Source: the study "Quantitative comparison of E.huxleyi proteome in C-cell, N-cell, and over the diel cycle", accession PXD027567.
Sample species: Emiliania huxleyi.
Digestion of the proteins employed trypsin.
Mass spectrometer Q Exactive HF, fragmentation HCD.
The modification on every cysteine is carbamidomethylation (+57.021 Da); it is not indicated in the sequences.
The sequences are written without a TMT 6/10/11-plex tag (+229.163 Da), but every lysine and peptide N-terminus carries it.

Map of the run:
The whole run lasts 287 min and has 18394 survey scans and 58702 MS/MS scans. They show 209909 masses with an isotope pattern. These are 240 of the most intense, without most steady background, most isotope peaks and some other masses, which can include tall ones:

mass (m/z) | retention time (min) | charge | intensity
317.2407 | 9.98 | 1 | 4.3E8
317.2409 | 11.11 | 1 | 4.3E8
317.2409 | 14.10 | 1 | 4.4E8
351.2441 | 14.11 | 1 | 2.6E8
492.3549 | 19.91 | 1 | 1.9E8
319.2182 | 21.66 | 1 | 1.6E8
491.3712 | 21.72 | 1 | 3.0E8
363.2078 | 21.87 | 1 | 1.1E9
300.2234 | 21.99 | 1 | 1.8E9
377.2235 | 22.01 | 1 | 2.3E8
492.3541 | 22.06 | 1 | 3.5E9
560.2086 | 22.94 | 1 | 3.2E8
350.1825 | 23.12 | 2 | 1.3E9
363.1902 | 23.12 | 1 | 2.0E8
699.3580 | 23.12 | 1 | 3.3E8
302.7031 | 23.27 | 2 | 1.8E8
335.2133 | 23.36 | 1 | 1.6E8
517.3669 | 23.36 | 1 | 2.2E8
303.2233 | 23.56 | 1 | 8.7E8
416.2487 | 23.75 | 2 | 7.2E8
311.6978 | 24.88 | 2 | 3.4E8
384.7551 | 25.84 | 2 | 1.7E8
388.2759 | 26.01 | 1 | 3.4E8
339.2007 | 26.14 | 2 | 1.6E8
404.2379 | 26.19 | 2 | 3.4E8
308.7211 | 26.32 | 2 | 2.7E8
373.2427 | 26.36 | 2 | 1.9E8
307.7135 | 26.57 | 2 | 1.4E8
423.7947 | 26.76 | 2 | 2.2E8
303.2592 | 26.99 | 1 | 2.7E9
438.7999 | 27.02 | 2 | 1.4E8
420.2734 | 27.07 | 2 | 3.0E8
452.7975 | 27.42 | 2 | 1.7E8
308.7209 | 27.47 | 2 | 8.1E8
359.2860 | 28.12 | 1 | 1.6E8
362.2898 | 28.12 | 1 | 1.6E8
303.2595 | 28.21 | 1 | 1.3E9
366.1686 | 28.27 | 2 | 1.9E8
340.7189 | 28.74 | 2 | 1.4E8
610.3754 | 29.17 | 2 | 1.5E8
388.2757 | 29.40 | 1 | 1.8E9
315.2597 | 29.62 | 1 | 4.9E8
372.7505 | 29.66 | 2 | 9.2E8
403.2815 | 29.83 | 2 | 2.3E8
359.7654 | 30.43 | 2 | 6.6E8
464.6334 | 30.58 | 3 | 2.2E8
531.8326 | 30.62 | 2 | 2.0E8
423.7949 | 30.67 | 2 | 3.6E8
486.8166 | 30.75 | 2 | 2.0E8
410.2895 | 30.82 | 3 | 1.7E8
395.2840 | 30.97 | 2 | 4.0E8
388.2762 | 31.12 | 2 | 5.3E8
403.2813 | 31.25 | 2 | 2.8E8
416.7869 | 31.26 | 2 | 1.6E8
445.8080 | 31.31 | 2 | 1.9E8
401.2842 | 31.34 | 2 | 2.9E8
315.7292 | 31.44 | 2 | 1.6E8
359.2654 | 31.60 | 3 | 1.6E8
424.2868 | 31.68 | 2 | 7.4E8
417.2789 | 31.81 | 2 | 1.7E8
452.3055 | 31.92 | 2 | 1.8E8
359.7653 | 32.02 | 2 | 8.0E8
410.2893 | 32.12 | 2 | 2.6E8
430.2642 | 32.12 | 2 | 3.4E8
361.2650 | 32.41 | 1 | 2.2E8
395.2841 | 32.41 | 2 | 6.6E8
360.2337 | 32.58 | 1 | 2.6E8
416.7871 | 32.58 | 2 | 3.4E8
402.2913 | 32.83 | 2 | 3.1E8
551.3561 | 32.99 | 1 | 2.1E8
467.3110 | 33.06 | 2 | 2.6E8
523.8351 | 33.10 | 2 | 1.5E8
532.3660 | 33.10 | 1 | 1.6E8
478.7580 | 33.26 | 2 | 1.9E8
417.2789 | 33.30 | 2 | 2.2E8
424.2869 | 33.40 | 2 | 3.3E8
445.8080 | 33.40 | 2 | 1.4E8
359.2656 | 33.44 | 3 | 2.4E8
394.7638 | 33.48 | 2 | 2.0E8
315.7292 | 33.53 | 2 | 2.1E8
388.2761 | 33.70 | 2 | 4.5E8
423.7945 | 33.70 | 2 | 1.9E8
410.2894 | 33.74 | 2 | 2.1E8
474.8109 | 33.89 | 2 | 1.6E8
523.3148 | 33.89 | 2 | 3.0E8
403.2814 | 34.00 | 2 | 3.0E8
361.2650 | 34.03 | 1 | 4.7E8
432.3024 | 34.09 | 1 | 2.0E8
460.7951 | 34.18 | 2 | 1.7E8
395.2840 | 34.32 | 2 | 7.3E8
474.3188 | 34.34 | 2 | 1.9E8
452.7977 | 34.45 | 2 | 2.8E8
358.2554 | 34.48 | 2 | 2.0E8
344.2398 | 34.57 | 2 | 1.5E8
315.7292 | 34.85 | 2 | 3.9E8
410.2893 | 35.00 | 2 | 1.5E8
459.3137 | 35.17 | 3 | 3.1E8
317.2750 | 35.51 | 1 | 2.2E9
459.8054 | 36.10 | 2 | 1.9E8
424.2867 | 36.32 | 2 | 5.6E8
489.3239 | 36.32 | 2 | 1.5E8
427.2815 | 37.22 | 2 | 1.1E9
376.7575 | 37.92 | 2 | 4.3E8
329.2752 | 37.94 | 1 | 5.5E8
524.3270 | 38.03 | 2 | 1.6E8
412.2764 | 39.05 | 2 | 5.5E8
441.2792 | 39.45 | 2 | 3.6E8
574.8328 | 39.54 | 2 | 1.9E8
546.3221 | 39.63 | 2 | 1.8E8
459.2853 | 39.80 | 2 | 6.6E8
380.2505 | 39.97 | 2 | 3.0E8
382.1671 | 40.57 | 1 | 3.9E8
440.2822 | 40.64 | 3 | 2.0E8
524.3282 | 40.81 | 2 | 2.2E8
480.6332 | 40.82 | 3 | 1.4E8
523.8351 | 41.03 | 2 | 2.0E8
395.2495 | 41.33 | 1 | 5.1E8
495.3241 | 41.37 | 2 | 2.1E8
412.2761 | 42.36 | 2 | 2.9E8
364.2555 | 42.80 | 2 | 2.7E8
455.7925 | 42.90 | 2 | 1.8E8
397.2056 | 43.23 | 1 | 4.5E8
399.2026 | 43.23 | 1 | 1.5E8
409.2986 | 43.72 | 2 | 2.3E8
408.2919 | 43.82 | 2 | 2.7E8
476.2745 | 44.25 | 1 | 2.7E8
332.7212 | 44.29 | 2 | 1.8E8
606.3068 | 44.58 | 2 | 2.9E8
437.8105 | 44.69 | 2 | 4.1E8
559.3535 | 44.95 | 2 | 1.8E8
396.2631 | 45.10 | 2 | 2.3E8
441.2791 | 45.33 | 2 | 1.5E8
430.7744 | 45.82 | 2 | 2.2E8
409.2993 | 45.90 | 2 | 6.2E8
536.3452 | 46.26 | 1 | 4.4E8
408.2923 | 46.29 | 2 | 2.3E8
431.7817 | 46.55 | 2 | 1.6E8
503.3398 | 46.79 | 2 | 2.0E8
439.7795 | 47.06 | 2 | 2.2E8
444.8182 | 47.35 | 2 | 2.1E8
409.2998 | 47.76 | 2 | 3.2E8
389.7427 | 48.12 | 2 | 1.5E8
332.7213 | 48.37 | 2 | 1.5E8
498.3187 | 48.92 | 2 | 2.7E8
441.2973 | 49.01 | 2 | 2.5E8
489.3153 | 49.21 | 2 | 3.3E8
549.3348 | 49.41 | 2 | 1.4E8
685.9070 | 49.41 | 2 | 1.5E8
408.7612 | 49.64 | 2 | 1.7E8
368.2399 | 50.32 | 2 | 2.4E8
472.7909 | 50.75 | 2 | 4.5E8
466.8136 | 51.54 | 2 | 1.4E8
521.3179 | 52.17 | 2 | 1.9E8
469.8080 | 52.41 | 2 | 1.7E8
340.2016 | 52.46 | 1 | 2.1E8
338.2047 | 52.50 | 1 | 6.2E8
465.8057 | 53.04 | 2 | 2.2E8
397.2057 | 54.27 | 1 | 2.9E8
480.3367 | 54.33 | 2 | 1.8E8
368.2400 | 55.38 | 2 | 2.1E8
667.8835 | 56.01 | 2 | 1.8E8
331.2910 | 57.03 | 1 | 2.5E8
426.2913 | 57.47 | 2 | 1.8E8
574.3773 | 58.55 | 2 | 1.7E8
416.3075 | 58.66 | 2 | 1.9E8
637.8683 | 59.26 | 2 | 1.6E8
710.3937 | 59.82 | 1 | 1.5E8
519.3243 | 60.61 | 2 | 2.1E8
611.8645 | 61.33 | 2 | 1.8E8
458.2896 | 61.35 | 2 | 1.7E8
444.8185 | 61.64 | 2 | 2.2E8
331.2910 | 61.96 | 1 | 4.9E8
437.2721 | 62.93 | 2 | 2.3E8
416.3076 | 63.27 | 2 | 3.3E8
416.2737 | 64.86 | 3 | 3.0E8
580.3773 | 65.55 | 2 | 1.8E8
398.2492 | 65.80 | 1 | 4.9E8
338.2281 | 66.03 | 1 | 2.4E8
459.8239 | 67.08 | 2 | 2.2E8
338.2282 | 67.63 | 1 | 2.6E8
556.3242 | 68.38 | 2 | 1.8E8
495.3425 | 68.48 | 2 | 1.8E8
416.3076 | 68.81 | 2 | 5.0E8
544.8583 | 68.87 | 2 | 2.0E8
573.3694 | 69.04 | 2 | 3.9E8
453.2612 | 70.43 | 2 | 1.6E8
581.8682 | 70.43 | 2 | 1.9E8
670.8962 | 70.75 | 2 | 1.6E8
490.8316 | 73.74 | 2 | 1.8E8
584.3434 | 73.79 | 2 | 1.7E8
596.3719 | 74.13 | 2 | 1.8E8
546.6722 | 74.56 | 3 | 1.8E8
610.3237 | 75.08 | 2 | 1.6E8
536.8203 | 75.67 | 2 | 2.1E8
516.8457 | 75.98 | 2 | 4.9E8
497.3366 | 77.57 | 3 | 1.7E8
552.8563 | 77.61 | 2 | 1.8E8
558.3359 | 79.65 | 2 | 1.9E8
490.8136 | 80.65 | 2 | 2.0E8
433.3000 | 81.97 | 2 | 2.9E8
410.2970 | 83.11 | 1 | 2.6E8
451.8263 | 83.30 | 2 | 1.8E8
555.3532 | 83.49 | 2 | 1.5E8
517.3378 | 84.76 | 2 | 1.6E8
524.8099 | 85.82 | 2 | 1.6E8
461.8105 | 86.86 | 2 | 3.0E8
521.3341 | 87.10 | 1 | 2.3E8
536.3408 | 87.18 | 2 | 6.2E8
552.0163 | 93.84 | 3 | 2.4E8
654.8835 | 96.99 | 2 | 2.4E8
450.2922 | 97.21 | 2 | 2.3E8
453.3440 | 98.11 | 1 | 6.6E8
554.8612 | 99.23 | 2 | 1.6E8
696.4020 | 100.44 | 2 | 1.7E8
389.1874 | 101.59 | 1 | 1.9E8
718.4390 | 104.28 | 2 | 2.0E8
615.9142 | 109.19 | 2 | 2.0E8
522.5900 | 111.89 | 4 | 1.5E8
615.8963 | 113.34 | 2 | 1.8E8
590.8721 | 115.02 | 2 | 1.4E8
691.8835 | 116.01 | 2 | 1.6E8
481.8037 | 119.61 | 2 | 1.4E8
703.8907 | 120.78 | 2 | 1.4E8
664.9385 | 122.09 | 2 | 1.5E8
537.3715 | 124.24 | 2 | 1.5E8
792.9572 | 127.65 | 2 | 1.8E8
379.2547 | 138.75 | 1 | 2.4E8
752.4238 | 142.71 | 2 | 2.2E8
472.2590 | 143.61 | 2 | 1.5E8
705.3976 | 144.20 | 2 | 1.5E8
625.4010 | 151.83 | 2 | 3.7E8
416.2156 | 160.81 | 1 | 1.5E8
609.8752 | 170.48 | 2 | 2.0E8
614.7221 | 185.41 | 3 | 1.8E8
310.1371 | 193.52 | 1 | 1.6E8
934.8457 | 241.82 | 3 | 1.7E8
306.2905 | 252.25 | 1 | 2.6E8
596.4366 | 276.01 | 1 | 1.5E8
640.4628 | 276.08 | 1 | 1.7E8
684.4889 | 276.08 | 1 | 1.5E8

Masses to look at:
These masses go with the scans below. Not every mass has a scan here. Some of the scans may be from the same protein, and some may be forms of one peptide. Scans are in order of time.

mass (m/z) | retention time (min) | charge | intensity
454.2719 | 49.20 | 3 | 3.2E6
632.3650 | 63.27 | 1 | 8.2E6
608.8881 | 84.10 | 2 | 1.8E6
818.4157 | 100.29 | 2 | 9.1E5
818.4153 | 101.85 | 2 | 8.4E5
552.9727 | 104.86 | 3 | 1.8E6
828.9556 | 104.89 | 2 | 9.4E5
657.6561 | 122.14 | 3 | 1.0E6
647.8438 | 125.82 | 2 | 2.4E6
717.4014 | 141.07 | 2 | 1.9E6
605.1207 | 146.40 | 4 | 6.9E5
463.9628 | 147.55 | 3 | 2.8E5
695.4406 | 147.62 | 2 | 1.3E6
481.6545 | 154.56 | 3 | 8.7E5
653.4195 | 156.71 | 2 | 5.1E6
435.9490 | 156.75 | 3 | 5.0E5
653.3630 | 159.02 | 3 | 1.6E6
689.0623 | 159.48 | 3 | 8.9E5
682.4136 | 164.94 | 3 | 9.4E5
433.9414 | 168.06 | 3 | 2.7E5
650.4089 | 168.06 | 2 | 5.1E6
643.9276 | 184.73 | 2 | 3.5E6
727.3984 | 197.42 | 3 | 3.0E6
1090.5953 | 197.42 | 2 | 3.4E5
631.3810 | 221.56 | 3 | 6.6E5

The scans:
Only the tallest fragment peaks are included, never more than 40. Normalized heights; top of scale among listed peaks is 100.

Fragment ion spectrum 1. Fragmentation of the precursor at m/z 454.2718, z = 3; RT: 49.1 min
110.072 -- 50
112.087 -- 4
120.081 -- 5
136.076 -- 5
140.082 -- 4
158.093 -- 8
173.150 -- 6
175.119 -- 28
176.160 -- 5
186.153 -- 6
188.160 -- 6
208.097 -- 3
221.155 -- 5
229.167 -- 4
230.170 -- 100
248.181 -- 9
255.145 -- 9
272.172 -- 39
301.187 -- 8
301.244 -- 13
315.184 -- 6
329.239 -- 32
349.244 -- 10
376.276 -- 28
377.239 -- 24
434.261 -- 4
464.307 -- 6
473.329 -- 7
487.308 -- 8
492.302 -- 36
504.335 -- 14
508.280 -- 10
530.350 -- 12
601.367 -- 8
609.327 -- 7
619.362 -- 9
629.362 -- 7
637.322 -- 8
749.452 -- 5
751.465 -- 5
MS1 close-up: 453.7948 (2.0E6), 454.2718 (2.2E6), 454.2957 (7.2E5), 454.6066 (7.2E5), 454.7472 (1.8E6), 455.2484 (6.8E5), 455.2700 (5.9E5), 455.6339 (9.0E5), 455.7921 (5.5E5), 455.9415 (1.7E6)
What each peak is: 376.276: y1 | 504.335: y2 | 619.362: y3 | 329.239: b1 | 492.302: b2 | 629.362: b3 | 315.184: b3++ | 487.308: y2-NH3 | 508.280: y6-NH3++ | 301.244: a1 | 464.307: a2 | 601.367: a3 | 110.072: H immonium | 136.076: Y immonium | 230.170: cleaved tag
Peptide: VYHIDQK [high]
Protein: Proteasome subunit beta (EMIHUDRAFT_364946, R1ESH9)

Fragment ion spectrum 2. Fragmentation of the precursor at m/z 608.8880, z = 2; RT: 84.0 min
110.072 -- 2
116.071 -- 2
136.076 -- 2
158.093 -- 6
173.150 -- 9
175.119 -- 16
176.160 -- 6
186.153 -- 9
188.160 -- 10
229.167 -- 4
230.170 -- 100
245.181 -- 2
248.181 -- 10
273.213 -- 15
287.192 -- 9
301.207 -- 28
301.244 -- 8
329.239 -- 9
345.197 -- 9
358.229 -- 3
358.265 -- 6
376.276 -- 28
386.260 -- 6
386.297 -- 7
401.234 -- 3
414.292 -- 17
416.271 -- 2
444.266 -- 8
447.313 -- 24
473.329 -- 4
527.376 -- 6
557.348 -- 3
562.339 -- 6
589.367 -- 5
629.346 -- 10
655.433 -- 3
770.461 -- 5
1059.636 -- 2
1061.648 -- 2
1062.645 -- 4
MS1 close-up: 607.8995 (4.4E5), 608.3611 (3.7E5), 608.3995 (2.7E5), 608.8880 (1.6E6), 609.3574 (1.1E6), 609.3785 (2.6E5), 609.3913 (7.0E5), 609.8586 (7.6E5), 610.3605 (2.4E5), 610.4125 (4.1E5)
What each peak is: 376.276: y1 | 447.313: y2 | 562.339: y3 | 301.207: b1 | 414.292: b2 | 527.376: b3 | 655.433: b4 | 770.461: b5 | 358.265: y1-H2O | 273.213: a1 | 386.297: a2 | 230.170: cleaved tag
Peptide: AILQDAK [high]
Protein: Uncharacterized protein (EMIHUDRAFT_111914, R1F385)

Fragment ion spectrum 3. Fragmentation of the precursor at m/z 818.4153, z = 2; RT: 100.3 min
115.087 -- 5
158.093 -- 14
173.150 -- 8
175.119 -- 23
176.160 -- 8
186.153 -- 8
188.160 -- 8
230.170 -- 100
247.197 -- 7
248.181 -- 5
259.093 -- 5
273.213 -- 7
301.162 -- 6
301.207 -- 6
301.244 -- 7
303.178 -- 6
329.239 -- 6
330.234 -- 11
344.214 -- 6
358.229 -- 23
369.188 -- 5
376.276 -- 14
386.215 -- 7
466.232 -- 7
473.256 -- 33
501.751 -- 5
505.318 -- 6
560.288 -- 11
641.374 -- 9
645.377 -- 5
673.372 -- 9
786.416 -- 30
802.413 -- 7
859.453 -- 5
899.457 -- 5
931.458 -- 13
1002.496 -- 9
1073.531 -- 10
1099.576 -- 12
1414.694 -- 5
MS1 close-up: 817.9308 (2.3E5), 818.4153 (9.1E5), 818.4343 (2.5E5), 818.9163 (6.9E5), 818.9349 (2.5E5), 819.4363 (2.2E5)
What each peak is: 175.119: y1 | 303.178: y3 | 358.229: b1 | 473.256: b2 | 560.288: b3 | 673.372: b4 | 802.413: b5 | 931.458: b6 | 1002.496: b7 | 1073.531: b8 | 158.093: y1-NH3 | 386.215: y4-CH4SO | 641.374: y7-CH4SO | 899.457: y9-CH4SO | 1099.576: y11-CH4SO | 330.234: a1 | 645.377: a4 | 786.416: precursor-CH4SO++ | 230.170: cleaved tag
Peptide: QDSLEEAAIM(+15.99)AGR [high]
Protein: GOLD domain-containing protein (EHUX00137_LOCUS47372, A0A7S3X6P8)

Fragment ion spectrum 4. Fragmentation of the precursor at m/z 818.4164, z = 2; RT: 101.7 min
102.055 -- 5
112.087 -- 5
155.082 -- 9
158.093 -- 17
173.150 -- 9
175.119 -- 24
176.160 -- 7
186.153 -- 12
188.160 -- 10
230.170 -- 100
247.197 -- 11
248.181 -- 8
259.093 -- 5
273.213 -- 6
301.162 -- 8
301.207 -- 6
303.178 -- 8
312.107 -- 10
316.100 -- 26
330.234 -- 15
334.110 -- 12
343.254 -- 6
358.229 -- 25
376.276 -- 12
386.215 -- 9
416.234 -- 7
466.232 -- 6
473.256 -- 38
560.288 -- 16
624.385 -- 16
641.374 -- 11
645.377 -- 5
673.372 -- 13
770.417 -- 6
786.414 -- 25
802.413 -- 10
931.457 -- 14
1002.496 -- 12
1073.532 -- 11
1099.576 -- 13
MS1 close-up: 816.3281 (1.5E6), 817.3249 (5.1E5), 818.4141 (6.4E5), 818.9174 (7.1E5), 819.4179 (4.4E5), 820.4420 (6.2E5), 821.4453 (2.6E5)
The same precursor as scan 3. Recurring here: scan 3's b3, b4, b5, b6, b7, b8, y1 and y3.
What each peak is: 175.119: y1 | 303.178: y3 | 358.229: b1 | 473.256: b2 | 560.288: b3 | 673.372: b4 | 802.413: b5 | 931.457: b6 | 1002.496: b7 | 1073.532: b8 | 158.093: y1-NH3 | 386.215: y4-CH4SO | 641.374: y7-CH4SO | 770.417: y8-CH4SO | 1099.576: y11-CH4SO | 330.234: a1 | 645.377: a4 | 786.414: precursor-CH4SO++ | 102.055: E immonium | 112.087: R-NH3 immonium | 230.170: cleaved tag
Peptide: QDSLEEAAIM(+15.99)AGR [high]
Protein: GOLD domain-containing protein (EHUX00137_LOCUS47372, A0A7S3X6P8)

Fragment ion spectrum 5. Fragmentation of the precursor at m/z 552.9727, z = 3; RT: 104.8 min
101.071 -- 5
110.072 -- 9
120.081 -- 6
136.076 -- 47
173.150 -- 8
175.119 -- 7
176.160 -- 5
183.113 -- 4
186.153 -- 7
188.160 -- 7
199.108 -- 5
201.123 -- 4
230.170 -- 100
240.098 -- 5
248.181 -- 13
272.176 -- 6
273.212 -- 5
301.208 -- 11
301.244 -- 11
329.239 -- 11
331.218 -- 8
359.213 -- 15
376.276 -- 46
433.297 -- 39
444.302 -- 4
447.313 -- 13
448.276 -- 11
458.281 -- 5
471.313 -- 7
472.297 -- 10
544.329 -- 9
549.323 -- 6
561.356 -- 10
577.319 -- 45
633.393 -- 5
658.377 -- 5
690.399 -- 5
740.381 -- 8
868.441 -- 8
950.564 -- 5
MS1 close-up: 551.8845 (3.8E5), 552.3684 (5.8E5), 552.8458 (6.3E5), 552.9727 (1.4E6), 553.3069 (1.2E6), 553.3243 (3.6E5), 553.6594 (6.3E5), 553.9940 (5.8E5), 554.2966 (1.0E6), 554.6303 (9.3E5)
What each peak is: 376.276: y1 | 433.297: y2 | 561.356: y3 | 690.399: y4 | 301.208: b1 | 448.276: b2 | 577.319: b3 | 740.381: b4 | 868.441: b5 | 544.329: y3-NH3 | 273.212: a1 | 549.323: a3 | 101.071: Q immonium | 120.081: F immonium | 136.076: Y immonium | 230.170: cleaved tag
Peptide: AFEYQVEQGK [high]
Protein: Mitochondrial pyruvate carrier (EMIHUDRAFT_437003, R1DTP3)

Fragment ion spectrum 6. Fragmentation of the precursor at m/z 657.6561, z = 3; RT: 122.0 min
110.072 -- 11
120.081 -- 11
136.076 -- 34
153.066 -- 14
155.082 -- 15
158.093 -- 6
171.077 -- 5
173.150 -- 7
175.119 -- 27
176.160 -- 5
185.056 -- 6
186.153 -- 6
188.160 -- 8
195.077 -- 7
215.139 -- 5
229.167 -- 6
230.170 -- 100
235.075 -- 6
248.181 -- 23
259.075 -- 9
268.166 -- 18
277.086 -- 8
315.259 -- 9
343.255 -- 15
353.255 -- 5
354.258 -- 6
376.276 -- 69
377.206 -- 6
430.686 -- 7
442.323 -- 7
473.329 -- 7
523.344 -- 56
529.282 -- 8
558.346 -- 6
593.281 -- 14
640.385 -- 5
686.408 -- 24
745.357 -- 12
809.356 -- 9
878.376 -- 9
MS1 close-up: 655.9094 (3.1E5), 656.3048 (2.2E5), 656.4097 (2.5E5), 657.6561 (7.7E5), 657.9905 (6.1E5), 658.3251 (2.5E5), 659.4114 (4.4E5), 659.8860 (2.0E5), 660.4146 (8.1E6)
What each peak is: 376.276: y1 | 523.344: y2 | 686.408: y3 | 377.206: b1 | 593.281: b3 | 809.356: b5 | 529.282: y6-H2O++ | 745.357: y10-H2O++ | 878.376: b6-H2O | 235.075: internal SM(+15.99) | 259.075: internal M(+15.99)E-H2O | 277.086: internal M(+15.99)E | 120.081: F immonium | 136.076: Y immonium | 230.170: cleaved tag
Peptide: M(+15.99)SETDSM(+15.99)ELYFK [high]
Protein: Proteasome subunit beta (EMIHUDRAFT_364946, R1ESH9)

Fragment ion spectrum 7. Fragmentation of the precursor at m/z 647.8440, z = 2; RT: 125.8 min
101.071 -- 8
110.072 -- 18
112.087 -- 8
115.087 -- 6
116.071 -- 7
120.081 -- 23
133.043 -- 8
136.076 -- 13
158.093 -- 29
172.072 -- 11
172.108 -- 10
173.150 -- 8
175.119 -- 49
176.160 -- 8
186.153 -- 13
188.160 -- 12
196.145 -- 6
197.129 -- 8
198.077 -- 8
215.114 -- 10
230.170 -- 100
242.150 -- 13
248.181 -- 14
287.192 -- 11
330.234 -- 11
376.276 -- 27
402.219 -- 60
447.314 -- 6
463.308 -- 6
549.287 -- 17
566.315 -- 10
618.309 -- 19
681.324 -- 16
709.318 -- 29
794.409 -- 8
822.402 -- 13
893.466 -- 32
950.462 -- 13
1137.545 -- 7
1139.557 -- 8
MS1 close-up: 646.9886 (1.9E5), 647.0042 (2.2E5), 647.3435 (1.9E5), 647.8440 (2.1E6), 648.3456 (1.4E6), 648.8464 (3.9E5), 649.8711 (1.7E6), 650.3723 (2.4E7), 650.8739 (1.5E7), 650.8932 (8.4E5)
What each peak is: 175.119: y1 | 893.466: y7 | 287.192: b1 | 402.219: b2 | 549.287: b3 | 709.318: b4 | 822.402: b5 | 950.462: b6 | 158.093: y1-NH3 | 215.114: y2-NH3 | 681.324: a4 | 794.409: a5 | 242.150: internal IQ | 101.071: Q immonium | 112.087: R-NH3 immonium | 120.081: F immonium | 133.043: C(cam) immonium | 230.170: cleaved tag
Peptide: GDFCIQIGR [high]
Protein: Nucleoside diphosphate kinase (EHUX00137_LOCUS23766, A0A6U8X1B2)

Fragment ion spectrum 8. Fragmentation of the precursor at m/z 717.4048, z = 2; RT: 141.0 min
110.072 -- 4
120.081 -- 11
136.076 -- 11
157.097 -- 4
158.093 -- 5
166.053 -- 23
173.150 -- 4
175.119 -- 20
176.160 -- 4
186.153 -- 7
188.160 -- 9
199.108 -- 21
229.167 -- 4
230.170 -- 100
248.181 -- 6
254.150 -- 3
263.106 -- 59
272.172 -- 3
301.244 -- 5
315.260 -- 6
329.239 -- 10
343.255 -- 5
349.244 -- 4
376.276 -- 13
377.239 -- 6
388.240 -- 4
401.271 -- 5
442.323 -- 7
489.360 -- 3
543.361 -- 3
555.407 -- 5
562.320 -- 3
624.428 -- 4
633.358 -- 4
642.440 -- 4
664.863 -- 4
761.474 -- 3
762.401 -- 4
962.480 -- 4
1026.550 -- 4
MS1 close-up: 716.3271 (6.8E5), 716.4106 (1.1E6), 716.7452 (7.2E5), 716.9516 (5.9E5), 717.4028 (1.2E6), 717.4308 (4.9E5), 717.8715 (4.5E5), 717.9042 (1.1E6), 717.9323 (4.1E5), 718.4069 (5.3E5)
What each peak is: 175.119: y1 | 543.361: y5 | 377.239: b1 | 562.320: b4 | 633.358: b5 | 762.401: b6 | 962.480: b8 | 158.093: y1-NH3 | 349.244: a1 | 120.081: F immonium | 230.170: cleaved tag
Peptide: FAGGAEEAALLR [high]
Protein: Glutathione synthetase (GSHS1, R1EH81)

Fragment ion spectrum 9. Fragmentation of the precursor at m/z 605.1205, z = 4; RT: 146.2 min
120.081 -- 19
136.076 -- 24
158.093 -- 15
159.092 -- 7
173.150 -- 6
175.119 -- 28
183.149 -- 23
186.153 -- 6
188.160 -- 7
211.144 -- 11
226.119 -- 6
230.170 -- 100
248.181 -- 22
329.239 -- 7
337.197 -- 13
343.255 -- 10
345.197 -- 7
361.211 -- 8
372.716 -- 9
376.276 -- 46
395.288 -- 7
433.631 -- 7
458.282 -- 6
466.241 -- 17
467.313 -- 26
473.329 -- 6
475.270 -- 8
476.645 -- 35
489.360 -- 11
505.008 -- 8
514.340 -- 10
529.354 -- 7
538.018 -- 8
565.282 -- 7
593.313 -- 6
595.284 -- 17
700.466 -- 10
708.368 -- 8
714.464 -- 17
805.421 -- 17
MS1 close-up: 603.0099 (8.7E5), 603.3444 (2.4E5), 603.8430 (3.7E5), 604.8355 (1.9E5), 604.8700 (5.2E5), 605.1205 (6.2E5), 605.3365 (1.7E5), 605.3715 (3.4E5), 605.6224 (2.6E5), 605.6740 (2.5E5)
What each peak is: no assignments
Peptide: no peptide assigned

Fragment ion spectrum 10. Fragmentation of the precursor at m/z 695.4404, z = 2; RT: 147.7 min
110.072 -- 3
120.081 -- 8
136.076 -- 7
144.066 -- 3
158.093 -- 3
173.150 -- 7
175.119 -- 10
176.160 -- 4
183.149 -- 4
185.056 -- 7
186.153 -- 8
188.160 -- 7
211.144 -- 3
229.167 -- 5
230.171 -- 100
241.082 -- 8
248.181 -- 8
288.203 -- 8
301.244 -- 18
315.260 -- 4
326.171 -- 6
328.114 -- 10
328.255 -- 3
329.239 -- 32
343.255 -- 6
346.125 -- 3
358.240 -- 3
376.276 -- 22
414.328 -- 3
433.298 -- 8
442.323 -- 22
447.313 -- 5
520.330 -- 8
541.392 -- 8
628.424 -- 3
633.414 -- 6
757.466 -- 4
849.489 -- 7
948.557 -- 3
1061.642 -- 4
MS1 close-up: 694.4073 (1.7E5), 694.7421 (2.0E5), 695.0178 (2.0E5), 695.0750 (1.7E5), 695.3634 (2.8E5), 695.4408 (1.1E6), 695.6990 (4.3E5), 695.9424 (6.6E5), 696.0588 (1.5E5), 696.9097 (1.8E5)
What each peak is: 376.276: y1 | 433.298: y2 | 520.330: y3 | 633.414: y4 | 849.489: y6 | 948.557: y7 | 1061.642: y8 | 329.239: b1 | 442.323: b2 | 541.392: b3 | 628.424: b4 | 757.466: b5 | 301.244: a1 | 414.328: a2 | 230.171: cleaved tag
Peptide: VLVSELSGK [high]
Protein: 2-isopropylmalate synthase (EHUX00137_LOCUS7372, A0A7S3RSZ0)

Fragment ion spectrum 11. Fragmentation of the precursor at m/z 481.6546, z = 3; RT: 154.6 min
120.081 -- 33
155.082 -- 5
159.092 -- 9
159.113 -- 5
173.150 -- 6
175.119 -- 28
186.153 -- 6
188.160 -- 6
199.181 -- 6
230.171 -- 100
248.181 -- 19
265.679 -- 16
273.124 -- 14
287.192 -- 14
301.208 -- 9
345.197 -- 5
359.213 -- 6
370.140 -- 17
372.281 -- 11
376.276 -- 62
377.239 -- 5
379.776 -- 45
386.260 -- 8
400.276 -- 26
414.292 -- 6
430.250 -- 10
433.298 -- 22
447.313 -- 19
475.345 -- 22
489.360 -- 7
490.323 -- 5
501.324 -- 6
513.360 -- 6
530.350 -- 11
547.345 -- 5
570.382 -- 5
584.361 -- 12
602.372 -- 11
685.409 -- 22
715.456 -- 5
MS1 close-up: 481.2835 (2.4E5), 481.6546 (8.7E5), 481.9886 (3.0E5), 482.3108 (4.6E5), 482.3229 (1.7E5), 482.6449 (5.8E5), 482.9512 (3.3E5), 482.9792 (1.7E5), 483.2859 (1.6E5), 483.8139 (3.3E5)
What each peak is: 175.119: y1 | 379.776: y4++ | 386.260: y8+++ | 287.192: b1 | 400.276: b2 | 513.360: b3 | 570.382: b4 | 685.409: b5 | 372.281: a2 | 230.171: cleaved tag
Peptide: GLIGDILKR [fairly high]
Protein: Nucleoside diphosphate kinase (EHUX00137_LOCUS23766, A0A6U8X1B2)

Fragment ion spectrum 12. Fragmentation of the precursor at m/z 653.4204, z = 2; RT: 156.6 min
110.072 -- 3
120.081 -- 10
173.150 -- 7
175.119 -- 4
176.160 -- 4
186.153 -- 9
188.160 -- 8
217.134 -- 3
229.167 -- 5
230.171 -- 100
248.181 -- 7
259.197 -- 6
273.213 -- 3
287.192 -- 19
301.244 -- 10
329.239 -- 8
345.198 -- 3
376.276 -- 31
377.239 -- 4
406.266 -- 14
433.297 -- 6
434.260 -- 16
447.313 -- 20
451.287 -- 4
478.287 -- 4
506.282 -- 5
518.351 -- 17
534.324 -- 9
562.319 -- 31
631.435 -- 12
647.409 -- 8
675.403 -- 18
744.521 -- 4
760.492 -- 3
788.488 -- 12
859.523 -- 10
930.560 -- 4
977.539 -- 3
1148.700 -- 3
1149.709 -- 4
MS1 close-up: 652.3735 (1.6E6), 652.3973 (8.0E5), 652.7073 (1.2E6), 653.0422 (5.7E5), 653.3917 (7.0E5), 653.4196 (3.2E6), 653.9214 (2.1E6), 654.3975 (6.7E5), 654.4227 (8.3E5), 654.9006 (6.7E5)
What each peak is: 376.276: y1 | 447.313: y2 | 518.351: y3 | 631.435: y4 | 744.521: y5 | 287.192: b1 | 434.260: b2 | 562.319: b3 | 675.403: b4 | 788.488: b5 | 859.523: b6 | 930.560: b7 | 259.197: a1 | 406.266: a2 | 534.324: a3 | 647.409: a4 | 760.492: a5 | 120.081: F immonium | 230.171: cleaved tag
Peptide: GFQLLAAK [high]
Protein: Nucleoside diphosphate kinase (EHUX00137_LOCUS23766, A0A6U8X1B2)

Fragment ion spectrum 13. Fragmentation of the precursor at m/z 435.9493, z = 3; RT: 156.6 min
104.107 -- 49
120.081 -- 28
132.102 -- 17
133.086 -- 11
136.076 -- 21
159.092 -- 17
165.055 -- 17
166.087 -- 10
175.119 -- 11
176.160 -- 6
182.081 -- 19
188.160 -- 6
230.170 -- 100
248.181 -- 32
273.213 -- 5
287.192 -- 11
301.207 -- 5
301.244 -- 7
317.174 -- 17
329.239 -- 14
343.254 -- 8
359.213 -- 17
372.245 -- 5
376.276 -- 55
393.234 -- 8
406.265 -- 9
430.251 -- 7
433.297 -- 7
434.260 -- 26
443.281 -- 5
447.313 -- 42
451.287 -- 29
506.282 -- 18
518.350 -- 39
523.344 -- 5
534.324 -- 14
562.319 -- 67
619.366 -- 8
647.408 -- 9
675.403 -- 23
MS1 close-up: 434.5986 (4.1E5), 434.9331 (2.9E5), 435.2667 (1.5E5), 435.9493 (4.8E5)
The same neutral mass as scan 12, in a different charge state and at about the same time. Shared peaks include scan 12's b1, b2, b3, b4, y1, y2 and y3.
What each peak is: 376.276: y1 | 447.313: y2 | 518.350: y3 | 287.192: b1 | 434.260: b2 | 562.319: b3 | 675.403: b4 | 406.265: a2 | 534.324: a3 | 647.408: a4 | 120.081: F immonium | 230.170: cleaved tag
Peptide: GFQLLAAK [high]
Protein: Nucleoside diphosphate kinase (EHUX00137_LOCUS23766, A0A6U8X1B2)

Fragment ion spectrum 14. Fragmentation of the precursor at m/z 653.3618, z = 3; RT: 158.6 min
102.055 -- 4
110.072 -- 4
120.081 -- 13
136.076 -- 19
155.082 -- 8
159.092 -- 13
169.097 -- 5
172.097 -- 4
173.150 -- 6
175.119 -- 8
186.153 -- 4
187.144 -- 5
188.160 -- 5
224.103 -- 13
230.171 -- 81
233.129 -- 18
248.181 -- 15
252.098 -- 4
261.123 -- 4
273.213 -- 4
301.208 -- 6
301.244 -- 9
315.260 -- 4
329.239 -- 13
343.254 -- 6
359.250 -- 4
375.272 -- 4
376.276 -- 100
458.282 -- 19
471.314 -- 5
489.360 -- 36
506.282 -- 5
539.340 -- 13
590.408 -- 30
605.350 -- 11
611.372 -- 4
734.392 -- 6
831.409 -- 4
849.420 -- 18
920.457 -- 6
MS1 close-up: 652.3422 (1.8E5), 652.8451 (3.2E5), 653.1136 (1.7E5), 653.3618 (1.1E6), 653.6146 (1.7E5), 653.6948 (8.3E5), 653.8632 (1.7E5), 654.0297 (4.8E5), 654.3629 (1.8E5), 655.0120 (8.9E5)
What each peak is: no assignments
Peptide: unknown

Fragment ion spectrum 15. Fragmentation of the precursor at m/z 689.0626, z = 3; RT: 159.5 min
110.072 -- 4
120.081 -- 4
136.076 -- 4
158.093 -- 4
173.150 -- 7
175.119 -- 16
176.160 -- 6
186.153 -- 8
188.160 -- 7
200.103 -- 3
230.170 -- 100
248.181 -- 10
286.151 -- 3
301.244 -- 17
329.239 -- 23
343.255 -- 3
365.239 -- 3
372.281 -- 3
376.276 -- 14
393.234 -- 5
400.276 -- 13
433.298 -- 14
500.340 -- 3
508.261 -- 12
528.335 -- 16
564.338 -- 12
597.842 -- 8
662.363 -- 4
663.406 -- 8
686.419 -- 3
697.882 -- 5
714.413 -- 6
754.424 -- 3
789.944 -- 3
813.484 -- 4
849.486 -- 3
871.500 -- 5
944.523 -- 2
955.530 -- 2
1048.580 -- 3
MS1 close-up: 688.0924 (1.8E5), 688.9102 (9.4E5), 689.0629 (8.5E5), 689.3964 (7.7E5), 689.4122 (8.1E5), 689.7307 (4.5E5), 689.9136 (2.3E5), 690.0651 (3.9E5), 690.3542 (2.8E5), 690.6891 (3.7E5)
What each peak is: 175.119: y1 | 871.500: y8 | 393.234: b1 | 508.261: b2 | 597.842: b6++ | 662.363: b7++ | 697.882: b8++ | 754.424: b9++ | 789.944: b10++ | 158.093: y1-NH3 | 286.151: y2-NH3 | 714.413: y11-NH3++ | 365.239: a1 | 136.076: Y immonium | 230.170: cleaved tag
Peptide: YDLTKDEALALAQR [high]
Protein: Proteasome subunit beta (EMIHUDRAFT_364946, R1ESH9)

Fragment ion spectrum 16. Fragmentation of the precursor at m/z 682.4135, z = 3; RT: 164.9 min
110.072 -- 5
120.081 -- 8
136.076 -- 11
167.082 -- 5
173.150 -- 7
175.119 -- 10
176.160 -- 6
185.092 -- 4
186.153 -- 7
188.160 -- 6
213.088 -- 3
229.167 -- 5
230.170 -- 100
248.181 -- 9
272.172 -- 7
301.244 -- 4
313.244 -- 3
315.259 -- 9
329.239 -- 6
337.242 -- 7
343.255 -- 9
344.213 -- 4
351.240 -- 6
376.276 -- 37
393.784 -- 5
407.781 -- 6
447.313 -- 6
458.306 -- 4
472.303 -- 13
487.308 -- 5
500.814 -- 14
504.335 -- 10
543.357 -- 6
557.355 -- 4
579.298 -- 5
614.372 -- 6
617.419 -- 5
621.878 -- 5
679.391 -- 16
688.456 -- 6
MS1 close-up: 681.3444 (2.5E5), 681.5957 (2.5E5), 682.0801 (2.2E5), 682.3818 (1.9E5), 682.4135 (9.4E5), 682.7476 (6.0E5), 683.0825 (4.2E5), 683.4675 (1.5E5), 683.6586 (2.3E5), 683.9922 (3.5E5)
What each peak is: 376.276: y1 | 504.335: y2 | 617.419: y3 | 688.456: y4 | 344.213: b1 | 351.240: b2++ | 407.781: b3++ | 472.303: b4++ | 500.814: b5++ | 557.355: b6++ | 621.878: b7++ | 679.391: b8++ | 487.308: y2-NH3 | 230.170: cleaved tag
Peptide: NKLEGLEDALQK [high]
Protein: Keratin, type II cytoskeletal 6A (KRT6A, P02538, Homo sapiens) (or a close relative), a common contaminant

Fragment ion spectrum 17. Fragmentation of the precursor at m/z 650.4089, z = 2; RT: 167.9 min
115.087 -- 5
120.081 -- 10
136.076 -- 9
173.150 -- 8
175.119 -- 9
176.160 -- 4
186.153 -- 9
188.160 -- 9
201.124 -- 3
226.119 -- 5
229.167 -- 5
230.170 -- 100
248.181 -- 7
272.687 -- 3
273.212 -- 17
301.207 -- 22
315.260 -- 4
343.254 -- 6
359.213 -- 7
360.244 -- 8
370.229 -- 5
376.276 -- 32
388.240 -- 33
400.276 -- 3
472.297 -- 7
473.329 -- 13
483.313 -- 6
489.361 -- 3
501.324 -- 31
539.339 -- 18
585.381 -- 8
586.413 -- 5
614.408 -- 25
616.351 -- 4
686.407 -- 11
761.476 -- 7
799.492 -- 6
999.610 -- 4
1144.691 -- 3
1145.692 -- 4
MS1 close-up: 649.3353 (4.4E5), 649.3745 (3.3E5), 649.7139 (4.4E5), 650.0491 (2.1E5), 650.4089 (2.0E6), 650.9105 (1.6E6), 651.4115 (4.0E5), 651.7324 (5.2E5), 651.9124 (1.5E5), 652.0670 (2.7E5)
What each peak is: 376.276: y1 | 539.339: y2 | 686.407: y3 | 799.492: y4 | 999.610: y6 | 301.207: b1 | 388.240: b2 | 501.324: b3 | 614.408: b4 | 761.476: b5 | 370.229: b2-H2O | 483.313: b3-H2O | 273.212: a1 | 360.244: a2 | 473.329: a3 | 586.413: a4 | 201.124: internal SL | 120.081: F immonium | 136.076: Y immonium | 230.170: cleaved tag
Peptide: ASLLFYK [high]
Protein: GOLD domain-containing protein (EHUX00137_LOCUS47372, A0A7S3X6P8)

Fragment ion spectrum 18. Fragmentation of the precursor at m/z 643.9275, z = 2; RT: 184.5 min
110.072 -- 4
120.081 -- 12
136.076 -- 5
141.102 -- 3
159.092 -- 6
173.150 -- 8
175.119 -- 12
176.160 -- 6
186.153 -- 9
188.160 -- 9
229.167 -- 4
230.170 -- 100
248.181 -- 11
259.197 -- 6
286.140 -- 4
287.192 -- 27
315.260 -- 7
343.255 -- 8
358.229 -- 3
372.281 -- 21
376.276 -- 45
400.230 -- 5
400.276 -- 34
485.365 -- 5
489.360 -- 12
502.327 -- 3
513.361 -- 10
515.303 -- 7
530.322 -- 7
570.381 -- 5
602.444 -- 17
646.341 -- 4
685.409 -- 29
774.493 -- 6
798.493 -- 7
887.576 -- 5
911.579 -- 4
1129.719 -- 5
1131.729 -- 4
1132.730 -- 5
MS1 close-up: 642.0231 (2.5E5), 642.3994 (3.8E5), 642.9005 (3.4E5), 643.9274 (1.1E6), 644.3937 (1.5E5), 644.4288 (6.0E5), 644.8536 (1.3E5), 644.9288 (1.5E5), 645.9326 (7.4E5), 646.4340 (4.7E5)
Relative to scan 11, the neutral mass is about 156.10 Da lighter. Recurring here: that scan's b1, b2, b3, b4 and b5.
What each peak is: 376.276: y1 | 489.360: y2 | 602.444: y3 | 774.493: y5 | 887.576: y6 | 287.192: b1 | 400.276: b2 | 513.361: b3 | 570.381: b4 | 685.409: b5 | 798.493: b6 | 911.579: b7 | 259.197: a1 | 372.281: a2 | 485.365: a3 | 286.140: internal IGD | 230.170: cleaved tag
Peptide: GLIGDILK [high]
Protein: Nucleoside diphosphate kinase (EHUX00137_LOCUS23766, A0A6U8X1B2)

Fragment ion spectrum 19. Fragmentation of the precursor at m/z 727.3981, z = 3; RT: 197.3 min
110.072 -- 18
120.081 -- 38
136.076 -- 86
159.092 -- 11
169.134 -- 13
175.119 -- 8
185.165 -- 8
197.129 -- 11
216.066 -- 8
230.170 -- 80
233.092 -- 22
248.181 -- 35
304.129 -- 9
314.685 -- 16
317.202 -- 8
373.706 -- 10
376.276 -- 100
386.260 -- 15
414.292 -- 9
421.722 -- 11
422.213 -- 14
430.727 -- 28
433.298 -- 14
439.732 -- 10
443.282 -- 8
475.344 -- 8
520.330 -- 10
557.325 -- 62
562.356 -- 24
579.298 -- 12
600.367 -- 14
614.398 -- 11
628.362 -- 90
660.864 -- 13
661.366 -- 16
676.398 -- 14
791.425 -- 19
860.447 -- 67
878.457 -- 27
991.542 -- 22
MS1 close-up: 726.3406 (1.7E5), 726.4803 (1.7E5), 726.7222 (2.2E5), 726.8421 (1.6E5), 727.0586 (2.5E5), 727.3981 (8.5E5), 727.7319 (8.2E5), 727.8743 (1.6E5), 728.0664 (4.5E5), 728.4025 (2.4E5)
What each peak is: 376.276: y1 | 562.356: y2 | 676.398: y3 | 386.260: b2 | 443.282: b3 | 557.325: b4 | 628.362: b5 | 791.425: b6 | 878.457: b7 | 991.542: b8 | 860.447: b7-H2O | 600.367: a5 | 136.076: Y immonium | 159.092: W immonium | 230.170: cleaved tag
Peptide: GVGNAYSLIVADDNWK [high]
Protein: GOLD domain-containing protein (EHUX00137_LOCUS47372, A0A7S3X6P8)

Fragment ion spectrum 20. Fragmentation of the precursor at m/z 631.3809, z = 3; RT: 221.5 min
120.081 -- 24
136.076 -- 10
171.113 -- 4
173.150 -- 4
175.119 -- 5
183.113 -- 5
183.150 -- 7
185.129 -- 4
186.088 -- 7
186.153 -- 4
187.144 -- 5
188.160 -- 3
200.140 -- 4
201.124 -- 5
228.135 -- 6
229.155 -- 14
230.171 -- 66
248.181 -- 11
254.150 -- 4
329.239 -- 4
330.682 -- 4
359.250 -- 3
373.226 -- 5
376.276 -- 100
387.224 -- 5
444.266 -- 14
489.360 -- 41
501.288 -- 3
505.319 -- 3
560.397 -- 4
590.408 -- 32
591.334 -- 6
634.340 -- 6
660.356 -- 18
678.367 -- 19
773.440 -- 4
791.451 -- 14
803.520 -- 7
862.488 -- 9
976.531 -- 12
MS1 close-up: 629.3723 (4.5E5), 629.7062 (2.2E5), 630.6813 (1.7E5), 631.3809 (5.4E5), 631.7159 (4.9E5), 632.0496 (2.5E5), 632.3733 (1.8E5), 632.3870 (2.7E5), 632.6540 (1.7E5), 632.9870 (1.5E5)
What each peak is: 376.276: y1 | 489.360: y2 | 590.408: y3 | 803.520: y6 | 329.239: b1 | 444.266: b2 | 591.334: b3 | 678.367: b4 | 791.451: b5 | 862.488: b6 | 976.531: b7 | 359.250: y1-NH3 | 660.356: b4-H2O | 773.440: b5-H2O | 171.113: internal LG | 183.113: internal SL-H2O | 185.129: internal LA | 186.088: internal AN | 200.140: internal NL-CO | 201.124: internal SL | 228.135: internal NL | 120.081: F immonium | 230.171: cleaved tag
Peptide: VDFSLANLGGVTLK [high]
Protein: Uncharacterized protein (EMIHUDRAFT_111914, R1F385)

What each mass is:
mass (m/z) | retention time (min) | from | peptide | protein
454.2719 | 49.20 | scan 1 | VYHIDQK | Proteasome subunit beta (R1ESH9)
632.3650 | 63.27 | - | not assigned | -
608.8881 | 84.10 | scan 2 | AILQDAK | Uncharacterized protein (R1F385)
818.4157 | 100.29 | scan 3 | QDSLEEAAIM(+15.99)AGR | GOLD domain-containing protein (A0A7S3X6P8)
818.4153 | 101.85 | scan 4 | QDSLEEAAIM(+15.99)AGR | GOLD domain-containing protein (A0A7S3X6P8)
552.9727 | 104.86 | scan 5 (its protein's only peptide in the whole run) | AFEYQVEQGK | Mitochondrial pyruvate carrier (R1DTP3) (rests on one peptide)
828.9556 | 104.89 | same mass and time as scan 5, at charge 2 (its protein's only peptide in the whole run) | AFEYQVEQGK | Mitochondrial pyruvate carrier (R1DTP3) (rests on one peptide)
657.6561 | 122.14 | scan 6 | M(+15.99)SETDSM(+15.99)ELYFK | Proteasome subunit beta (R1ESH9)
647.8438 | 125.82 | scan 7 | GDFCIQIGR | Nucleoside diphosphate kinase (A0A6U8X1B2)
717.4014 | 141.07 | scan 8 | FAGGAEEAALLR | GSHS1
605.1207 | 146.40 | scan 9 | not assigned | -
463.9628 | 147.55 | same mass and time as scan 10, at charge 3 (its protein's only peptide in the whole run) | VLVSELSGK | 2-isopropylmalate synthase (A0A7S3RSZ0) (rests on one peptide)
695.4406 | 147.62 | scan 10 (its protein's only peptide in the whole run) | VLVSELSGK | 2-isopropylmalate synthase (A0A7S3RSZ0) (rests on one peptide)
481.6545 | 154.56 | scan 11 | GLIGDILKR | Nucleoside diphosphate kinase (A0A6U8X1B2)
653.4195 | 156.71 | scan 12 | GFQLLAAK | Nucleoside diphosphate kinase (A0A6U8X1B2)
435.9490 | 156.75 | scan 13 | GFQLLAAK | Nucleoside diphosphate kinase (A0A6U8X1B2)
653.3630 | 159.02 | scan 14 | not assigned | -
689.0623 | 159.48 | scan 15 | YDLTKDEALALAQR | Proteasome subunit beta (R1ESH9)
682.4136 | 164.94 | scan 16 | NKLEGLEDALQK | KRT6A of Homo sapiens (or a close relative), a contaminant
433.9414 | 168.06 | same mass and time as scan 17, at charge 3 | ASLLFYK | GOLD domain-containing protein (A0A7S3X6P8)
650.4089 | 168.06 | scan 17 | ASLLFYK | GOLD domain-containing protein (A0A7S3X6P8)
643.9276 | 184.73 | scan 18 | GLIGDILK | Nucleoside diphosphate kinase (A0A6U8X1B2)
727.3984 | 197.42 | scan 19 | GVGNAYSLIVADDNWK | GOLD domain-containing protein (A0A7S3X6P8)
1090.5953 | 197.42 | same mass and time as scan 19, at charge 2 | GVGNAYSLIVADDNWK | GOLD domain-containing protein (A0A7S3X6P8)
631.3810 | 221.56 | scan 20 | VDFSLANLGGVTLK | Uncharacterized protein (R1F385)

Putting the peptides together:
- Scans 1, 6 and 15: 3 peptides of Proteasome subunit beta (EMIHUDRAFT_364946, R1ESH9). These scans cover residues 197-210, 228-234 and 239-250 of its 256 residues.
- Scans 2 and 20: 2 peptides of Uncharacterized protein (EMIHUDRAFT_111914, R1F385). These scans cover residues 179-185 and 267-280 of its 346 residues.
- Scans 3, 4, 17 and 19: 3 peptides of GOLD domain-containing protein (EHUX00137_LOCUS47372, A0A7S3X6P8). These scans cover residues 32-38, 62-77 and 150-162 of its 213 residues.
- Scans 7, 11, 12, 13 and 18: 4 peptides of Nucleoside diphosphate kinase (EHUX00137_LOCUS23766, A0A6U8X1B2). These scans cover residues 23-31, 36-43 and 110-118 of its 155 residues.